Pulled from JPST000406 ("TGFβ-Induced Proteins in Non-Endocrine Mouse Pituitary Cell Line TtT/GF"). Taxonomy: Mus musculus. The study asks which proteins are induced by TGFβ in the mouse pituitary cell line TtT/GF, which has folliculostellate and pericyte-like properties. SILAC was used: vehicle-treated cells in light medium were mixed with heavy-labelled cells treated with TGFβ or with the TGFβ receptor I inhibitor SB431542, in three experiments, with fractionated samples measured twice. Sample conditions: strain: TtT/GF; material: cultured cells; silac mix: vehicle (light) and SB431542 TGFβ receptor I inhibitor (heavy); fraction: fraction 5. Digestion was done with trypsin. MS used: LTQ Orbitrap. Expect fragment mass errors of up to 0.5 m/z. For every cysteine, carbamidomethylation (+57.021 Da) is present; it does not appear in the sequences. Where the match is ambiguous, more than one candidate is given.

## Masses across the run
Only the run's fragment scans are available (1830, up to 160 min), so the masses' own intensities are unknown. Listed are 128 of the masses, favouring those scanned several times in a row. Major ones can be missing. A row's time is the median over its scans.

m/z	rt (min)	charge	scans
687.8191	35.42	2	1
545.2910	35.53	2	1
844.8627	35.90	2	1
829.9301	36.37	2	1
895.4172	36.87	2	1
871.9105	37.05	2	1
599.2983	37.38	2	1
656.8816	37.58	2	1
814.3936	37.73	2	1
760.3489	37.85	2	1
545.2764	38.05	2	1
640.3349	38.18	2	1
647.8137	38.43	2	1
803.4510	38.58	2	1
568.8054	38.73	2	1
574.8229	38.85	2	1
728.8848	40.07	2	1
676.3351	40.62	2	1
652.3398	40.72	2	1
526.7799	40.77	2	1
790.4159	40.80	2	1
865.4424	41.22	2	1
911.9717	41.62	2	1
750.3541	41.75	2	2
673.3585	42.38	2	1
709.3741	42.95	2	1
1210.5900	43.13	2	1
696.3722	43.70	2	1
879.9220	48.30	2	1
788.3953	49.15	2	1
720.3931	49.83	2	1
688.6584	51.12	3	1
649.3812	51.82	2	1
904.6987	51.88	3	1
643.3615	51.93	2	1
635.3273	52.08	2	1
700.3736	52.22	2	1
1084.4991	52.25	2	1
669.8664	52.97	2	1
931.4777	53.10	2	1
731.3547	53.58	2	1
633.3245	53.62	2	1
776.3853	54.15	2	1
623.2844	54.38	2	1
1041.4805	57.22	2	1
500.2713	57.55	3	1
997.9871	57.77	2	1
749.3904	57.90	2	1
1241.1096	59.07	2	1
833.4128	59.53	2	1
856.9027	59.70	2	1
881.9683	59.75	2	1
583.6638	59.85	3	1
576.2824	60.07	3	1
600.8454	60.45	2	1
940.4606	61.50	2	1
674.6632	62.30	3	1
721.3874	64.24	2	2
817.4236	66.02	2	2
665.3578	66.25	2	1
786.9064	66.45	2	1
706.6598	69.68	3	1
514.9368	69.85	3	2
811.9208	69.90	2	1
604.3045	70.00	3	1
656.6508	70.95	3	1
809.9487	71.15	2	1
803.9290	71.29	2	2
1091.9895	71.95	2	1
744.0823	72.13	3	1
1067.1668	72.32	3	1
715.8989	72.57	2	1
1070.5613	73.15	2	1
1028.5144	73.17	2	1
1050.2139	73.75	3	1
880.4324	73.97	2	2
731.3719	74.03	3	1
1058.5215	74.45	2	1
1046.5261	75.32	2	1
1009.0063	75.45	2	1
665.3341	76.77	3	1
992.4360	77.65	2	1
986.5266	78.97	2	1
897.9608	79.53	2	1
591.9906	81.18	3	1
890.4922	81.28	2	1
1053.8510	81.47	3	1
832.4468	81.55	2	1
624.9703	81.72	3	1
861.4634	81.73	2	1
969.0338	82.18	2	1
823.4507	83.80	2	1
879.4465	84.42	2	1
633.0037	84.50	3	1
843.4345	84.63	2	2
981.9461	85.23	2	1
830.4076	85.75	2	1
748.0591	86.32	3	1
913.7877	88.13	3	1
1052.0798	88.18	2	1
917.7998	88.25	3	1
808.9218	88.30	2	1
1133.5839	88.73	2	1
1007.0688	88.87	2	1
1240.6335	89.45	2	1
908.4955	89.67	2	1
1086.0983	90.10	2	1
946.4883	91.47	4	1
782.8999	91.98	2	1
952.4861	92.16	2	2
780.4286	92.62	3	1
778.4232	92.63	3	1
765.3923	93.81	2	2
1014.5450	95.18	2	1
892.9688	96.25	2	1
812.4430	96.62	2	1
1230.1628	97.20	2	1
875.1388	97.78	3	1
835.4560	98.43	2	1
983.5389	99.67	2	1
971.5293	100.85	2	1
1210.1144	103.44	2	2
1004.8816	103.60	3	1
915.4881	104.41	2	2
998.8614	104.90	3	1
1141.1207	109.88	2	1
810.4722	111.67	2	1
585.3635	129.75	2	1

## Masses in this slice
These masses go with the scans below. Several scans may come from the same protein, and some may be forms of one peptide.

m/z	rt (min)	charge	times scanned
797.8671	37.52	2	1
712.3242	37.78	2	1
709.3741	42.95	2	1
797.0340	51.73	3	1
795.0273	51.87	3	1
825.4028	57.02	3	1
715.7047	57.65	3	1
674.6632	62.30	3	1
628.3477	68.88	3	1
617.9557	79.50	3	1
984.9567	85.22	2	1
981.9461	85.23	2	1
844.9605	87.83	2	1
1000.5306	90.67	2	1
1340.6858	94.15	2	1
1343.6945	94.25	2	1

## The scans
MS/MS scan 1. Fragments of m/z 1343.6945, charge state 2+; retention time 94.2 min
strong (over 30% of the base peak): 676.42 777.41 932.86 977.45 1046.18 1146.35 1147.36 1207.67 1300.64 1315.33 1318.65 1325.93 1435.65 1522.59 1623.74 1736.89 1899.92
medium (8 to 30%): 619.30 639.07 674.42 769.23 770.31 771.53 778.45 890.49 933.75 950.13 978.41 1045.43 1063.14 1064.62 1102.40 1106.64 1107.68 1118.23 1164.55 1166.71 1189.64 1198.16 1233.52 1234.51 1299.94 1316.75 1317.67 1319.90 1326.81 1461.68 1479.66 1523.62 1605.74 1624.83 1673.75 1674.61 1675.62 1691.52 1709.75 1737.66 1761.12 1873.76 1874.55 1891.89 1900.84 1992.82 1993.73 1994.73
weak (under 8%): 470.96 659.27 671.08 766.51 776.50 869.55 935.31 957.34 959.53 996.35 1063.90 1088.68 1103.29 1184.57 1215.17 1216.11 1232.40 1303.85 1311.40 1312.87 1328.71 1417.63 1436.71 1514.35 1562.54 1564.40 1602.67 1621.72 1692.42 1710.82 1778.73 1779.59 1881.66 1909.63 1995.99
Sequences that fit:
1. QGAACSVLYLTSVETESLTGPQAVAK[Label:13C(6)] 99%
Protein: Tensin-2 (Tns2, Q8CGB6)
Explained peaks: 619.30 (y6), 676.42 (y7), 777.41 (y8), 890.49 (y9), 977.45 (y10), 1106.64 (y11), 1207.67 (y12), 1435.65 (y14), 1522.59 (y15), 1623.74 (y16), 1736.89 (y17), 1899.92 (y18), 1164.55 (b11), 1479.66 (b14), 1709.75 (b16), 659.27 (y7-NH3), 959.53 (y10-H2O), 1189.64 (y12-H2O), 1417.63 (y14-H2O), 1605.74 (y16-H2O), 1995.99 (y19-NH3), 470.96 (b5-NH3), 769.23 (b8-H2O), 770.31 (b8-NH3), 1045.43 (b10-H2O), 1233.52 (b12-H2O), 1234.51 (b12-NH3), 1461.68 (b14-H2O), 1562.54 (b15-H2O), 1778.73 (b17-H2O), 1891.89 (b18-H2O), 1992.82 (b19-H2O), 778.45 (y8 iso1), 978.41 (y10 iso1), 1107.68 (y11 iso1), 1436.71 (y14 iso1), 1523.62 (y15 iso1), 1624.83 (y16 iso1), 1710.82 (b16 iso1), 1779.59 (b17-H2O iso1), 1900.84 (y18 iso1), 1993.73 (b19-H2O iso1)

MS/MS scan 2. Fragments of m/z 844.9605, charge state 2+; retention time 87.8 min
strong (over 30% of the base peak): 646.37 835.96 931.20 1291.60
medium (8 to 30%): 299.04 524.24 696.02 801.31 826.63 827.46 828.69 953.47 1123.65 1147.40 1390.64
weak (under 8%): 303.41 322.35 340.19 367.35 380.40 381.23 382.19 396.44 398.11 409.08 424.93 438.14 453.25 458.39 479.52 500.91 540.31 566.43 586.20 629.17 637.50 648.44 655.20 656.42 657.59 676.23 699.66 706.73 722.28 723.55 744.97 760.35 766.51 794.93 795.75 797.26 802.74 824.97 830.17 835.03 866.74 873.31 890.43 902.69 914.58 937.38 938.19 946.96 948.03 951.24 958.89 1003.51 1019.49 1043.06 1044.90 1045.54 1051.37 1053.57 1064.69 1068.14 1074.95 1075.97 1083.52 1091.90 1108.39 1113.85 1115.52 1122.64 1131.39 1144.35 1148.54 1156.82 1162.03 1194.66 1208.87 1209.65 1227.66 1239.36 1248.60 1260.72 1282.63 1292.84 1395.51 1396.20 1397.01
Sequences that fit:
1. QGIVPAGLTENELWR[Label:13C(6)] 99%
Protein: Sideroflexin-1 (Sfxn1, Q99JR1)
Explained peaks: 953.47 (y7), 1123.65 (y9), 1194.66 (y10), 1291.60 (y11), 646.37 (y11(2+)), 1390.64 (y12), 696.02 (y12(2+)), 299.04 (b3), 398.11 (b4), 566.43 (b6), 835.96 (precursor-H2O(2+))

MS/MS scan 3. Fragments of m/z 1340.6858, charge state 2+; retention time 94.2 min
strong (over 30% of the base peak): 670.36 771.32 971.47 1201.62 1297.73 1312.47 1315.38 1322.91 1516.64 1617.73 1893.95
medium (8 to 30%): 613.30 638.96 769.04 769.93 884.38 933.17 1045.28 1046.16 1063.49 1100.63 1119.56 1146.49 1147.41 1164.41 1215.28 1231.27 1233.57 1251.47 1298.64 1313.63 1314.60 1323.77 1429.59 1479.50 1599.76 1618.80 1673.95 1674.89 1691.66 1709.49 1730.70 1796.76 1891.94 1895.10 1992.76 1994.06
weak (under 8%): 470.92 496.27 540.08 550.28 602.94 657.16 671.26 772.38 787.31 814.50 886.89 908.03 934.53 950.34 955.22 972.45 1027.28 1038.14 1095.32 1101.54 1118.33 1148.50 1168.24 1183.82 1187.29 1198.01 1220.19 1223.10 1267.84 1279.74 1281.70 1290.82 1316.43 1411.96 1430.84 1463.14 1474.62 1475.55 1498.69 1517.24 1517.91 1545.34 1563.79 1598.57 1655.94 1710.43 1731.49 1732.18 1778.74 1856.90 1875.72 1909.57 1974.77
Against scan 1, this peptide measures about 6.02 Da lighter. The peaks in common include that scan's b11, b14 and b16. Shifted by that mass: that scan's y6 to 613.30, y7 to 670.36, y8 to 771.32, y9 to 884.38, y10 to 971.47.
Sequences that fit:
1. QGAACSVLYLTSVETESLTGPQAVAK 90%
Protein: Tensin-2 (Tns2, Q8CGB6)
Explained peaks: 613.30 (y6), 670.36 (y7), 771.32 (y8), 884.38 (y9), 971.47 (y10), 1100.63 (y11), 1201.62 (y12), 1429.59 (y14), 1516.64 (y15), 1617.73 (y16), 1730.70 (y17), 1893.95 (y18), 787.31 (b8), 950.34 (b9), 1063.49 (b10), 1164.41 (b11), 1251.47 (b12), 1479.50 (b14), 1709.49 (b16), 1796.76 (b17), 1498.69 (y15-H2O), 1599.76 (y16-H2O), 657.16 (b7-NH3), 933.17 (b9-NH3), 1045.28 (b10-H2O), 1146.49 (b11-H2O), 1233.57 (b12-H2O), 1563.79 (b15-NH3), 1691.66 (b16-H2O), 1778.74 (b17-H2O), 1891.94 (b18-H2O), 1992.76 (b19-H2O), 671.26 (y7 iso1), 772.38 (y8 iso1), 972.45 (y10 iso1), 1101.54 (y11 iso1), 1618.80 (y16 iso1), 1710.43 (b16 iso1), 1895.10 (y18 iso1)

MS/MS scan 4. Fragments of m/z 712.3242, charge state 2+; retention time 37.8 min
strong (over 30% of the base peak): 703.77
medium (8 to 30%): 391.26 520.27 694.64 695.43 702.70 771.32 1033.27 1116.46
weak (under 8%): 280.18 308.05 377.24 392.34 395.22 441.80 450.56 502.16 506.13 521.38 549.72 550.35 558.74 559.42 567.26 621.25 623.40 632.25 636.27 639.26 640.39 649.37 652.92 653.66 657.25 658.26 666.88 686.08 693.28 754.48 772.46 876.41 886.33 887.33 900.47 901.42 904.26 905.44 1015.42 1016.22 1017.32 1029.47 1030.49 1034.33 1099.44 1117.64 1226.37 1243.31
Sequences that fit:
1. CFSEENHEPLR[Label:13C(6)] 99%
Protein: Vacuolar protein sorting-associated protein 35 (Vps35, Q9EQH3)
Explained peaks: 391.26 (y3), 520.27 (y4), 657.25 (y5), 771.32 (y6), 900.47 (y7), 1029.47 (y8), 1116.46 (y9), 558.74 (y9(2+)), 632.25 (y10(2+)), 904.26 (b7), 1033.27 (b8), 1243.31 (b10), 639.26 (y5-H2O), 549.72 (y9-H2O(2+)), 887.33 (b7-NH3), 1015.42 (b8-H2O), 1016.22 (b8-NH3), 280.18 (a2), 392.34 (y3 iso1), 521.38 (y4 iso1), 640.39 (y5-H2O iso1), 658.26 (y5 iso1), 772.46 (y6 iso1), 901.42 (y7 iso1), 905.44 (b7 iso1), 1017.32 (b8-NH3 iso1), 1030.49 (y8 iso1), 1034.33 (b8 iso1), 1117.64 (y9 iso1)

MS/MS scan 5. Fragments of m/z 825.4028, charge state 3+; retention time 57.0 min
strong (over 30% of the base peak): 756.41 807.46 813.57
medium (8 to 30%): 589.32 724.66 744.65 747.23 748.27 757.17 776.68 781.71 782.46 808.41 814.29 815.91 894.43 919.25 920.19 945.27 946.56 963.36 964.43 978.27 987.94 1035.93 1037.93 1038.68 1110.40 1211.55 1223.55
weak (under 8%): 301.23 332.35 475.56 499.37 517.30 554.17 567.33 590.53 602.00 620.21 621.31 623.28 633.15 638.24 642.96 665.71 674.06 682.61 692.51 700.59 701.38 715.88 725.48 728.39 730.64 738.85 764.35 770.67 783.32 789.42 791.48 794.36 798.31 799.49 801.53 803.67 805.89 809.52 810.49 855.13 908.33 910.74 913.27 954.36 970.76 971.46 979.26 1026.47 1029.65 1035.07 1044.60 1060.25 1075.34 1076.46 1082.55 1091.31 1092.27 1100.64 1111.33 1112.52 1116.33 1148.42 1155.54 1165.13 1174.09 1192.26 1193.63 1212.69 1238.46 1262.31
Sequences that fit:
1. ENGVTHPIDYHTTDYVDEIKK 99%
Protein: Synaptic vesicle membrane protein VAT-1 homolog (Vat1, Q62465)
Explained peaks: 517.30 (y4), 894.43 (y7), 1110.40 (y9), 1211.55 (y10), 756.41 (y12(2+)), 813.57 (y13(2+)), 919.25 (y15(2+)), 987.94 (y16(2+)), 1037.93 (y17(2+)), 744.65 (y19(3+)), 638.24 (b6), 963.36 (b9), 620.21 (b6-H2O), 945.27 (b9-H2O), 781.71 (b14-H2O(2+)), 964.43 (b9 iso1), 1111.33 (y9 iso1), 1212.69 (y10 iso1)

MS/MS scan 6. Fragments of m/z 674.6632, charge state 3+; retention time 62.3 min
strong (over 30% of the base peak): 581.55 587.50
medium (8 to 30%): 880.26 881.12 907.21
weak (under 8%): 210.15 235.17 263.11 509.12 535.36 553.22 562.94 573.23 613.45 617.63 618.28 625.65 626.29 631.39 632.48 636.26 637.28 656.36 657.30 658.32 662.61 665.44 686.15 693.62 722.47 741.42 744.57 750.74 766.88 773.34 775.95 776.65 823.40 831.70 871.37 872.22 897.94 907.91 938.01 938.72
Sequences that fit:
1. FDPYEHEALFHTPVEGK[Label:13C(6)] 99%
Protein: GrpE protein homolog 1, mitochondrial (Grpel1, Q99LP6)
Explained peaks: 750.74 (y13(2+)), 880.26 (y15(2+)), 587.50 (y15(3+)), 744.57 (b12(2+)), 907.21 (b15(2+)), 871.37 (y15-H2O(2+)), 581.55 (y15-H2O(3+))

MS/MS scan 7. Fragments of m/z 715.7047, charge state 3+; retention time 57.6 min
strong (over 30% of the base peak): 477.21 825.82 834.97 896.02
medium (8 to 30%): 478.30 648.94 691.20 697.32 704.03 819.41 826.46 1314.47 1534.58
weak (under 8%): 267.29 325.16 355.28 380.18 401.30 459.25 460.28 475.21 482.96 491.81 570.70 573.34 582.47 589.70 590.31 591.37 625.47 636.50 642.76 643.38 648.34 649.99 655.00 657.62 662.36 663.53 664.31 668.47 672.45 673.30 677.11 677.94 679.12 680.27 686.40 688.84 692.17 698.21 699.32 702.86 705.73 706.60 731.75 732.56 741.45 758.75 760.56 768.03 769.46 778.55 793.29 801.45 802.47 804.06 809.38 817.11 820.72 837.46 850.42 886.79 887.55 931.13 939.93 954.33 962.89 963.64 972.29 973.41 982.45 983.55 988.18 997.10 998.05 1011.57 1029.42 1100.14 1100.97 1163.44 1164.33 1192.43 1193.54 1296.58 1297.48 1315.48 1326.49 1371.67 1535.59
Sequences that fit:
1. GYK[Label:13C(6)]PPDEGPSEYQTIPLNK[Label:13C(6)] 99%
Protein: COP9 signalosome complex subunit 5 (Cops5, O35864)
Explained peaks: 380.18 (y3), 477.21 (y4), 590.31 (y5), 819.41 (y7), 982.45 (y8), 648.34 (y11(2+)), 741.45 (y13(2+)), 896.02 (y16(2+)), 962.89 (y17(2+)), 664.31 (b6), 793.29 (b7), 850.42 (b8), 1163.44 (b11), 1326.49 (b12), 834.97 (b15(2+)), 939.93 (b17(2+)), 459.25 (y4-H2O), 801.45 (y7-H2O), 825.82 (b15-H2O(2+)), 691.20 (y6 or y18-NH3(3+)), 478.30 (y4 iso1), 591.37 (y5 iso1), 983.55 (y8 iso1), 1164.33 (b11 iso1)

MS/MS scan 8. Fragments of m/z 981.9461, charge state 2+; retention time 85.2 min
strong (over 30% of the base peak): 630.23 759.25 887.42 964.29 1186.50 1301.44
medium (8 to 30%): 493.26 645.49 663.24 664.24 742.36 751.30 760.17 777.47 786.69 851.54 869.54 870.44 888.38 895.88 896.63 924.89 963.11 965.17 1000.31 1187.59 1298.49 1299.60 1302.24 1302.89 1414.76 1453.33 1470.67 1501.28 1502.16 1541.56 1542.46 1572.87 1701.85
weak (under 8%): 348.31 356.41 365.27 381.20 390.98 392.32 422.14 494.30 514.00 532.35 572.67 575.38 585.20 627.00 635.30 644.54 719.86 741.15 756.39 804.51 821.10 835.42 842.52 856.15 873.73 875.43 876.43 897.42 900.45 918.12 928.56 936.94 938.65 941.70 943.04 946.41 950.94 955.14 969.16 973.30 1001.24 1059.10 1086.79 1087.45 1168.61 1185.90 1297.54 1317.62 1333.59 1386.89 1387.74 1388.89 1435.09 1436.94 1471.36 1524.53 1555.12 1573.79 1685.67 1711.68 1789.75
Sequences that fit:
1. NFEASLDWLQEHACSR 99%
Protein: Leucine--tRNA ligase, cytoplasmic (Lars1, Q8BMJ2)
Explained peaks: 422.14 (y3), 493.26 (y4), 630.23 (y5), 759.25 (y6), 887.42 (y7), 1000.31 (y8), 1186.50 (y9), 1301.44 (y10), 1414.76 (y11), 751.30 (y12(2+)), 1572.87 (y13), 786.69 (y13(2+)), 924.89 (y15(2+)), 390.98 (b3), 777.47 (b7), 1333.59 (b11), 1470.67 (b12), 1541.56 (b13), 1168.61 (y9-H2O), 532.35 (b5-NH3), 946.41 (b8-NH3), 1524.53 (b13-NH3), 742.36 (y6-NH3 or y12-H2O(2+)), 851.54 (y14(2+) or b14(2+)), 1701.85 (y14 or b14), 494.30 (y4 iso1), 888.38 (y7 iso1), 1001.24 (y8 iso1), 1302.24 (y10 iso1), 1542.46 (b13 iso1), 1573.79 (y13 iso1)

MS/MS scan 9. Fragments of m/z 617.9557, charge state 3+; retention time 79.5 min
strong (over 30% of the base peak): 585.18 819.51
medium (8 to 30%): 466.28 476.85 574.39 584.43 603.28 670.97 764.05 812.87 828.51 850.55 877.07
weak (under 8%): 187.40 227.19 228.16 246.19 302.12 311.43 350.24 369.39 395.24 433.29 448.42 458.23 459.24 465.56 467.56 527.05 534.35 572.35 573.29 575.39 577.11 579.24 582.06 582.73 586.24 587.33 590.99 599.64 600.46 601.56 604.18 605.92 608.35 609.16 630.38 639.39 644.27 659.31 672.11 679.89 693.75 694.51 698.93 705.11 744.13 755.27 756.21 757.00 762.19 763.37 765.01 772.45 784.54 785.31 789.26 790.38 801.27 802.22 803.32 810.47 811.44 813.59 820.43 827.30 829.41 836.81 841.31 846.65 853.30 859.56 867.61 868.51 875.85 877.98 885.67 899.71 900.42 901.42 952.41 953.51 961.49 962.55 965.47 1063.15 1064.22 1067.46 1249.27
Sequences that fit:
1. VPEWCLDYWHPSEK[Label:13C(6)] 99%
Protein: NADH dehydrogenase [ubiquinone] 1 beta subcomplex subunit 9 (Ndufb9, Q9CQJ8)
Explained peaks: 466.28 (y4), 603.28 (y5), 789.26 (y6), 395.24 (y6(2+)), 952.41 (y7), 476.85 (y7(2+)), 534.35 (y8(2+)), 590.99 (y9(2+)), 670.97 (y10(2+)), 764.05 (y11(2+)), 828.51 (y12(2+)), 877.07 (y13(2+)), 585.18 (y13(3+)), 900.42 (b7), 693.75 (b10(2+)), 850.55 (b13(2+)), 819.51 (y12-H2O(2+)), 604.18 (y5 iso1), 790.38 (y6 iso1), 901.42 (b7 iso1), 953.51 (y7 iso1)

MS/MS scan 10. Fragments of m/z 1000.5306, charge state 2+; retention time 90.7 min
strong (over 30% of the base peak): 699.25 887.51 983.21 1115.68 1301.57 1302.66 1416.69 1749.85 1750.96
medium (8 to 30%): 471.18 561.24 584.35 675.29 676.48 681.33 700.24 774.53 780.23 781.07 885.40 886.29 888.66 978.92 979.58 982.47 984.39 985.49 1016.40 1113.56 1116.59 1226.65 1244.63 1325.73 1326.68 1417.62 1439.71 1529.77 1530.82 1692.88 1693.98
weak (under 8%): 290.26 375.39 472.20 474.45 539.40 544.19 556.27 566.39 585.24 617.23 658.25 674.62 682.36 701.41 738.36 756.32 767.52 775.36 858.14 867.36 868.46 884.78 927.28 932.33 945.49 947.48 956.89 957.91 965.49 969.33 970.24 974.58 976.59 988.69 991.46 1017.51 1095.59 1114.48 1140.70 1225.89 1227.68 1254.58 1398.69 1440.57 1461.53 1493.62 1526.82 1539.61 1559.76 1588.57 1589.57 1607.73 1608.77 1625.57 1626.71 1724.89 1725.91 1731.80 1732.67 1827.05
Sequences that fit:
1. HLGYLDGEVELVNSVVTR 99%
Protein: Synaptic vesicle membrane protein VAT-1 homolog (Vat1, Q62465)
Explained peaks: 375.39 (y3), 474.45 (y4), 561.24 (y5), 675.29 (y6), 774.53 (y7), 887.51 (y8), 1016.40 (y9), 1115.68 (y10), 1244.63 (y11), 1301.57 (y12), 1416.69 (y13), 1529.77 (y14), 1692.88 (y15), 1749.85 (y16), 471.18 (b4), 584.35 (b5), 699.25 (b6), 885.40 (b8), 1113.56 (b10), 1226.65 (b11), 1325.73 (b12), 1439.71 (b13), 1526.82 (b14), 1724.89 (b16), 544.19 (y5-NH3), 658.25 (y6-NH3), 1398.69 (y13-H2O), 1731.80 (y16-H2O), 290.26 (b3-H2O), 566.39 (b5-H2O), 681.33 (b6-H2O), 738.36 (b7-H2O), 867.36 (b8-H2O), 1095.59 (b10-H2O), 1607.73 (b15-H2O), 1608.77 (b15-NH3), 556.27 (a5), 991.46 (precursor-H2O(2+)), 472.20 (b4 iso1), 585.24 (b5 iso1), 676.48 (y6 iso1), 682.36 (b6-H2O iso1), 700.24 (b6 iso1), 775.36 (y7 iso1), 886.29 (b8 iso1), 888.66 (y8 iso1), 1017.51 (y9 iso1), 1114.48 (b10 iso1), 1116.59 (y10 iso1), 1302.66 (y12 iso1), 1326.68 (b12 iso1), 1417.62 (y13 iso1), 1440.57 (b13 iso1), 1530.82 (y14 iso1), 1693.98 (y15 iso1), 1725.91 (b16 iso1), 1732.67 (y16-H2O iso1), 1750.96 (y16 iso1)

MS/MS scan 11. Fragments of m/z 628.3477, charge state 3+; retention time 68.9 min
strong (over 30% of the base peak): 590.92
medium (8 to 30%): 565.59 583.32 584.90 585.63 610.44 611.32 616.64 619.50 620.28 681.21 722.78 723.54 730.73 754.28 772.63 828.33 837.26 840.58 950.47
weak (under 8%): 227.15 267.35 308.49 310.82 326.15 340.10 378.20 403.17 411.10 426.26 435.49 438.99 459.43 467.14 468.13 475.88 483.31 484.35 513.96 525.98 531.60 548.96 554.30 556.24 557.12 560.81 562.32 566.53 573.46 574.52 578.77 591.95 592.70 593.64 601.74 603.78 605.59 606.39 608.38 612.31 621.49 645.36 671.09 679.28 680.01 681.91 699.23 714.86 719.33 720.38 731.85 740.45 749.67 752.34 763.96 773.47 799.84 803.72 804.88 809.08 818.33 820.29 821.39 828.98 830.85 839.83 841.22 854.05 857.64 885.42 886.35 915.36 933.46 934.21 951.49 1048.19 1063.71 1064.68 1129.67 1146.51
Sequences that fit:
1. LPEVSVEPVLTVHSENK[Label:13C(6)] 99%
Protein: Pinin (Pnn, O35691)
Explained peaks: 483.31 (y4), 719.33 (y6), 820.29 (y7), 933.46 (y8), 1129.67 (y10), 565.59 (y10(2+)), 722.78 (y13(2+)), 772.63 (y14(2+)), 837.26 (y15(2+)), 590.92 (y16(3+)), 340.10 (b3), 754.28 (b7), 950.47 (b9), 1063.71 (b10), 583.32 (b11(2+)), 484.35 (y4 iso1), 720.38 (y6 iso1), 821.39 (y7 iso1), 951.49 (b9 iso1)

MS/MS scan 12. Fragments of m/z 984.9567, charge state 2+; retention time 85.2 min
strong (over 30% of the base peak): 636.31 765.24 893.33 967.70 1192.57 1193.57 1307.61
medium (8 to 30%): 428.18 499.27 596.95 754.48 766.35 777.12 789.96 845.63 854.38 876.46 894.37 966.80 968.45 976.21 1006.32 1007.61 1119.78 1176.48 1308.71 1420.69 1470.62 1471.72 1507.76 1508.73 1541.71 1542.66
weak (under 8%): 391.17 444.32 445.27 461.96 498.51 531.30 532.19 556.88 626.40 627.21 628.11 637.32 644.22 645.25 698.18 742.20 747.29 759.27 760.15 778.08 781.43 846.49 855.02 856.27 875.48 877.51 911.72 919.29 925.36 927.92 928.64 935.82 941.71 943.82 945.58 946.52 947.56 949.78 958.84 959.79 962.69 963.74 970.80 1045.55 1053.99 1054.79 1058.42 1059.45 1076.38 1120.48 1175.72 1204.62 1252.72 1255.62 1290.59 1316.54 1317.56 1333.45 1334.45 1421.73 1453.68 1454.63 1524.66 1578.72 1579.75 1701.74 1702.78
Against scan 8, the neutral mass is about 6.02 Da heavier. The peaks in common include scan 8's b3, b12 and b13. Shifted by that mass: scan 8's y3 to 428.18, y4 to 499.27, y5 to 636.31, y6 to 765.24, y7 to 893.33.
Sequences that fit:
1. NFEASLDWLQEHACSR[Label:13C(6)] 99%
Protein: Leucine--tRNA ligase, cytoplasmic (Lars1, Q8BMJ2)
Explained peaks: 428.18 (y3), 499.27 (y4), 636.31 (y5), 765.24 (y6), 893.33 (y7), 1192.57 (y9), 596.95 (y9(2+)), 1307.61 (y10), 1420.69 (y11), 1507.76 (y12), 754.48 (y12(2+)), 1578.72 (y13), 789.96 (y13(2+)), 854.38 (y14(2+)), 927.92 (y15(2+)), 391.17 (b3), 1204.62 (b10), 1470.62 (b12), 1541.71 (b13), 1701.74 (b14), 747.29 (y6-H2O), 875.48 (y7-H2O), 876.46 (y7-NH3), 1290.59 (y10-NH3), 845.63 (y14-H2O(2+)), 444.32 (b4-H2O), 445.27 (b4-NH3), 531.30 (b5-H2O), 532.19 (b5-NH3), 644.22 (b6-H2O), 645.25 (b6-NH3), 759.27 (b7-H2O), 1058.42 (b9-H2O), 1059.45 (b9-NH3), 1316.54 (b11-NH3), 1453.68 (b12-NH3), 1524.66 (b13-NH3), 976.21 (precursor-H2O(2+)), 637.32 (y5 iso1), 766.35 (y6 iso1), 877.51 (y7-NH3 iso1), 894.37 (y7 iso1), 1193.57 (y9 iso1), 1308.71 (y10 iso1), 1317.56 (b11-NH3 iso1), 1421.73 (y11 iso1), 1454.63 (b12-NH3 iso1), 1471.72 (b12 iso1), 1508.73 (y12 iso1), 1542.66 (b13 iso1), 1579.75 (y13 iso1), 1702.78 (b14 iso1)

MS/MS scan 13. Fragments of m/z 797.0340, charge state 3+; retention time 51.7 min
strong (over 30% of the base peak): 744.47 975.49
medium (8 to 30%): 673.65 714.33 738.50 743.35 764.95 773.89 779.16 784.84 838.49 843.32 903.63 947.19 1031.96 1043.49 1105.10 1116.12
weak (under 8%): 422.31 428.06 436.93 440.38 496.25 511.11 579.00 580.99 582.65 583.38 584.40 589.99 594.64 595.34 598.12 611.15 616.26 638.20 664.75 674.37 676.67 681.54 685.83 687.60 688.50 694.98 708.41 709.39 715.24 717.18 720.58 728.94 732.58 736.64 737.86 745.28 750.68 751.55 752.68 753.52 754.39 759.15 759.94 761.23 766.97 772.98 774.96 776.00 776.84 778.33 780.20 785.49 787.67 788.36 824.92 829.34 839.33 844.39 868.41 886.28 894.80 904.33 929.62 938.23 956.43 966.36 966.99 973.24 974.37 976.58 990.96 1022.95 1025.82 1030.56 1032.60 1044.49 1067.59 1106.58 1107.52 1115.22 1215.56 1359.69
Sequences that fit:
1. ASPALGSGHHDGSGDSLEMSSLDR[Label:13C(6)] 99%
Protein: Mitochondrial import receptor subunit TOM70 (Tomm70, Q9CZW5)
Explained peaks: 496.25 (y4), 583.38 (y5), 714.33 (y6), 843.32 (y7), 956.43 (y8), 1043.49 (y9), 1215.56 (y11), 1359.69 (y13), 737.86 (y14(2+)), 903.63 (y17(2+)), 947.19 (y18(2+)), 975.49 (y19(2+)), 1031.96 (y20(2+)), 1067.59 (y21(2+)), 1116.12 (y22(2+)), 744.47 (y22(3+)), 440.38 (b5), 778.33 (b9), 1030.56 (b11), 673.65 (b15(2+)), 773.89 (b17(2+)), 838.49 (b18(2+)), 1105.10 (b23(2+)), 764.95 (b17-H2O(2+)), 715.24 (y6 iso1), 844.39 (y7 iso1), 1044.49 (y9 iso1)

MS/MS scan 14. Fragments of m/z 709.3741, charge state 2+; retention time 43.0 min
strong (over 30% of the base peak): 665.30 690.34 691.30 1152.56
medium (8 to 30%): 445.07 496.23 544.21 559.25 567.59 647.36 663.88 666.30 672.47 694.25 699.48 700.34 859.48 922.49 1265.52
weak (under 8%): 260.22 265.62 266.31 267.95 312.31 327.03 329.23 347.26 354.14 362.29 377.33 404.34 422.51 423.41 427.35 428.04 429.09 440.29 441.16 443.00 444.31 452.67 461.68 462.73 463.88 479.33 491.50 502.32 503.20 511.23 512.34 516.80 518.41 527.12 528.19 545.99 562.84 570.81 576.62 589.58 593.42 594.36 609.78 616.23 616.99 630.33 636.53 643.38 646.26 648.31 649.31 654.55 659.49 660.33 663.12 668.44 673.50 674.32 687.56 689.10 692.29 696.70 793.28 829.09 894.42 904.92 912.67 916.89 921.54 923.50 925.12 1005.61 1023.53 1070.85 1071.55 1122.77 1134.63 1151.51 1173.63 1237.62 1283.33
Sequences that fit:
1. SPR[Label:13C(6)]PDSFETEIK[Label:13C(6)] 99%
Protein: Rab3 GTPase-activating protein non-catalytic subunit (Rab3gap2, Q8BMG7)
Explained peaks: 266.31 (y2), 496.23 (y4), 859.48 (y7), 1071.55 (y9), 347.26 (b3), 444.31 (b4), 559.25 (b5), 646.26 (b6), 922.49 (b8), 1023.53 (b9), 1152.56 (b10), 1265.52 (b11), 479.33 (y4-NH3), 329.23 (b3-H2O), 427.35 (b4-NH3), 1134.63 (b10-H2O), 923.50 (b8 iso1)

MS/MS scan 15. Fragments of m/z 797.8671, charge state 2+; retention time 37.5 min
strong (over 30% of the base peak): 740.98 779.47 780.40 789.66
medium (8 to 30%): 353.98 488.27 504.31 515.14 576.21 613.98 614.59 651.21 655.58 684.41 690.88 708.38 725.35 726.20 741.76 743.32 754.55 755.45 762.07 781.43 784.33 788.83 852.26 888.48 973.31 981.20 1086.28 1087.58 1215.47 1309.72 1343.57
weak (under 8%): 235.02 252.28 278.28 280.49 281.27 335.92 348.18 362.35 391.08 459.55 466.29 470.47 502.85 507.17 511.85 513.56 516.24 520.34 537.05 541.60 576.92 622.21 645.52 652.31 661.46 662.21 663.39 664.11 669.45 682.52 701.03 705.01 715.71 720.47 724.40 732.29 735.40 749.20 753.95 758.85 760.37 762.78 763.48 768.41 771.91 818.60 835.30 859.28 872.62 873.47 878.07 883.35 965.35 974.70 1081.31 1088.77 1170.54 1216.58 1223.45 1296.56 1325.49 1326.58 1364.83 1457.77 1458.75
Sequences that fit:
1. HNQELTEEVCSSR[Label:13C(6)] 99%
Protein: CDK5 regulatory subunit-associated protein 2 (Cdk5rap2, Q8K389)
Explained peaks: 515.14 (y4), 613.98 (y5), 743.32 (y6), 973.31 (y8), 1086.28 (y9), 1215.47 (y10), 1343.57 (y11), 622.21 (b5), 852.26 (b7), 981.20 (b8), 726.20 (y6-NH3), 1325.49 (y11-H2O), 235.02 (b2-NH3), 835.30 (b7-NH3), 1223.45 (b10-NH3), 788.83 (precursor-H2O(2+)), 789.66 (precursor-NH3(2+)), 516.24 (y4 iso1), 1216.58 (y10 iso1), 1326.58 (y11-H2O iso1)

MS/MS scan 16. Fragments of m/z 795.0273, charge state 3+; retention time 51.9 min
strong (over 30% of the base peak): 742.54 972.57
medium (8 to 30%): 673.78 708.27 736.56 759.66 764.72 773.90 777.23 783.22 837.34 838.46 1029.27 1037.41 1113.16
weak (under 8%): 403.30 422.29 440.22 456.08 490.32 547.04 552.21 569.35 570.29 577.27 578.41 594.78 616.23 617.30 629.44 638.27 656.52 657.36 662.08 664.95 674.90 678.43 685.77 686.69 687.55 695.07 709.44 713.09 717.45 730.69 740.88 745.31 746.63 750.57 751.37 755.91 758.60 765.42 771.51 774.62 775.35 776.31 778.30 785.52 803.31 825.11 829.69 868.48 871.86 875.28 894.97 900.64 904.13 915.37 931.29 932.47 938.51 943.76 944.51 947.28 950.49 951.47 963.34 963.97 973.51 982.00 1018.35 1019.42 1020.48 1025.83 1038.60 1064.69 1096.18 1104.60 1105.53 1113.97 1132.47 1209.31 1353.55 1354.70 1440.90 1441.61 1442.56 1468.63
Relative to scan 13, the neutral mass is about 6.02 Da lighter. Shared peaks include scan 13's b15(2+), b17(2+) and b18(2+). Shifted by that mass: that scan's y4 to 490.32, y5 to 577.27, y6 to 708.27, y7 to 837.34, y8 to 950.49.
Sequences that fit:
1. ASPALGSGHHDGSGDSLEMSSLDR 99%
Protein: Mitochondrial import receptor subunit TOM70 (Tomm70, Q9CZW5)
Explained peaks: 490.32 (y4), 577.27 (y5), 708.27 (y6), 837.34 (y7), 950.49 (y8), 1037.41 (y9), 871.86 (y16(2+)), 900.64 (y17(2+)), 943.76 (y18(2+)), 972.57 (y19(2+)), 1029.27 (y20(2+)), 1064.69 (y21(2+)), 1113.16 (y22(2+)), 742.54 (y22(3+)), 673.78 (b15(2+)), 717.45 (b16(2+)), 773.90 (b17(2+)), 838.46 (b18(2+)), 904.13 (b19(2+)), 1019.42 (y9-H2O), 736.56 (y22-H2O(3+)), 764.72 (b17-H2O(2+)), 578.41 (y5 iso1), 709.44 (y6 iso1), 951.47 (y8 iso1), 1020.48 (y9-H2O iso1), 1038.60 (y9 iso1)

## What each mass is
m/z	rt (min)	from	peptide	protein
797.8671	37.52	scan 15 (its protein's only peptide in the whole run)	HNQELTEEVCSSR[Label:13C(6)]	Cdk5rap2 (rests on one peptide)
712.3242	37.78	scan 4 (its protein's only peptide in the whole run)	CFSEENHEPLR[Label:13C(6)]	Vps35 (rests on one peptide)
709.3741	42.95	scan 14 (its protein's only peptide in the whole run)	SPR[Label:13C(6)]PDSFETEIK[Label:13C(6)]	Rab3gap2 (rests on one peptide)
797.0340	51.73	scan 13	ASPALGSGHHDGSGDSLEMSSLDR[Label:13C(6)]	Tomm70
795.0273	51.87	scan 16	ASPALGSGHHDGSGDSLEMSSLDR	Tomm70
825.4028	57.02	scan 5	ENGVTHPIDYHTTDYVDEIKK	Vat1
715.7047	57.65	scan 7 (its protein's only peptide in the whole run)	GYK[Label:13C(6)]PPDEGPSEYQTIPLNK[Label:13C(6)]	Cops5 (rests on one peptide)
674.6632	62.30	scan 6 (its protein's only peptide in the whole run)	FDPYEHEALFHTPVEGK[Label:13C(6)]	Grpel1 (rests on one peptide)
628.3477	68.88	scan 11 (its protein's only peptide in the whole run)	LPEVSVEPVLTVHSENK[Label:13C(6)]	Pnn (rests on one peptide)
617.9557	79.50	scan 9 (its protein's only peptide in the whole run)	VPEWCLDYWHPSEK[Label:13C(6)]	Ndufb9 (rests on one peptide)
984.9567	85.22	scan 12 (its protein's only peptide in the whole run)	NFEASLDWLQEHACSR[Label:13C(6)]	Lars1 (rests on one peptide)
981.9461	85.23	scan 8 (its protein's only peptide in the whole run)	NFEASLDWLQEHACSR	Lars1 (rests on one peptide)
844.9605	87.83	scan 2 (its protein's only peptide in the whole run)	QGIVPAGLTENELWR[Label:13C(6)]	Sfxn1 (rests on one peptide)
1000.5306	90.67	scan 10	HLGYLDGEVELVNSVVTR	Vat1
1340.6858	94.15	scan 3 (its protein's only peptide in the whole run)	QGAACSVLYLTSVETESLTGPQAVAK	Tns2 (rests on one peptide)
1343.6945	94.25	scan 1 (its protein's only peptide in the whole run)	QGAACSVLYLTSVETESLTGPQAVAK[Label:13C(6)]	Tns2 (rests on one peptide)

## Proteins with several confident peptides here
- Scans 5 and 10: 2 peptides of Synaptic vesicle membrane protein VAT-1 homolog (Vat1, Q62465). These scans cover residues 244-264 and 340-357 of its 406 residues.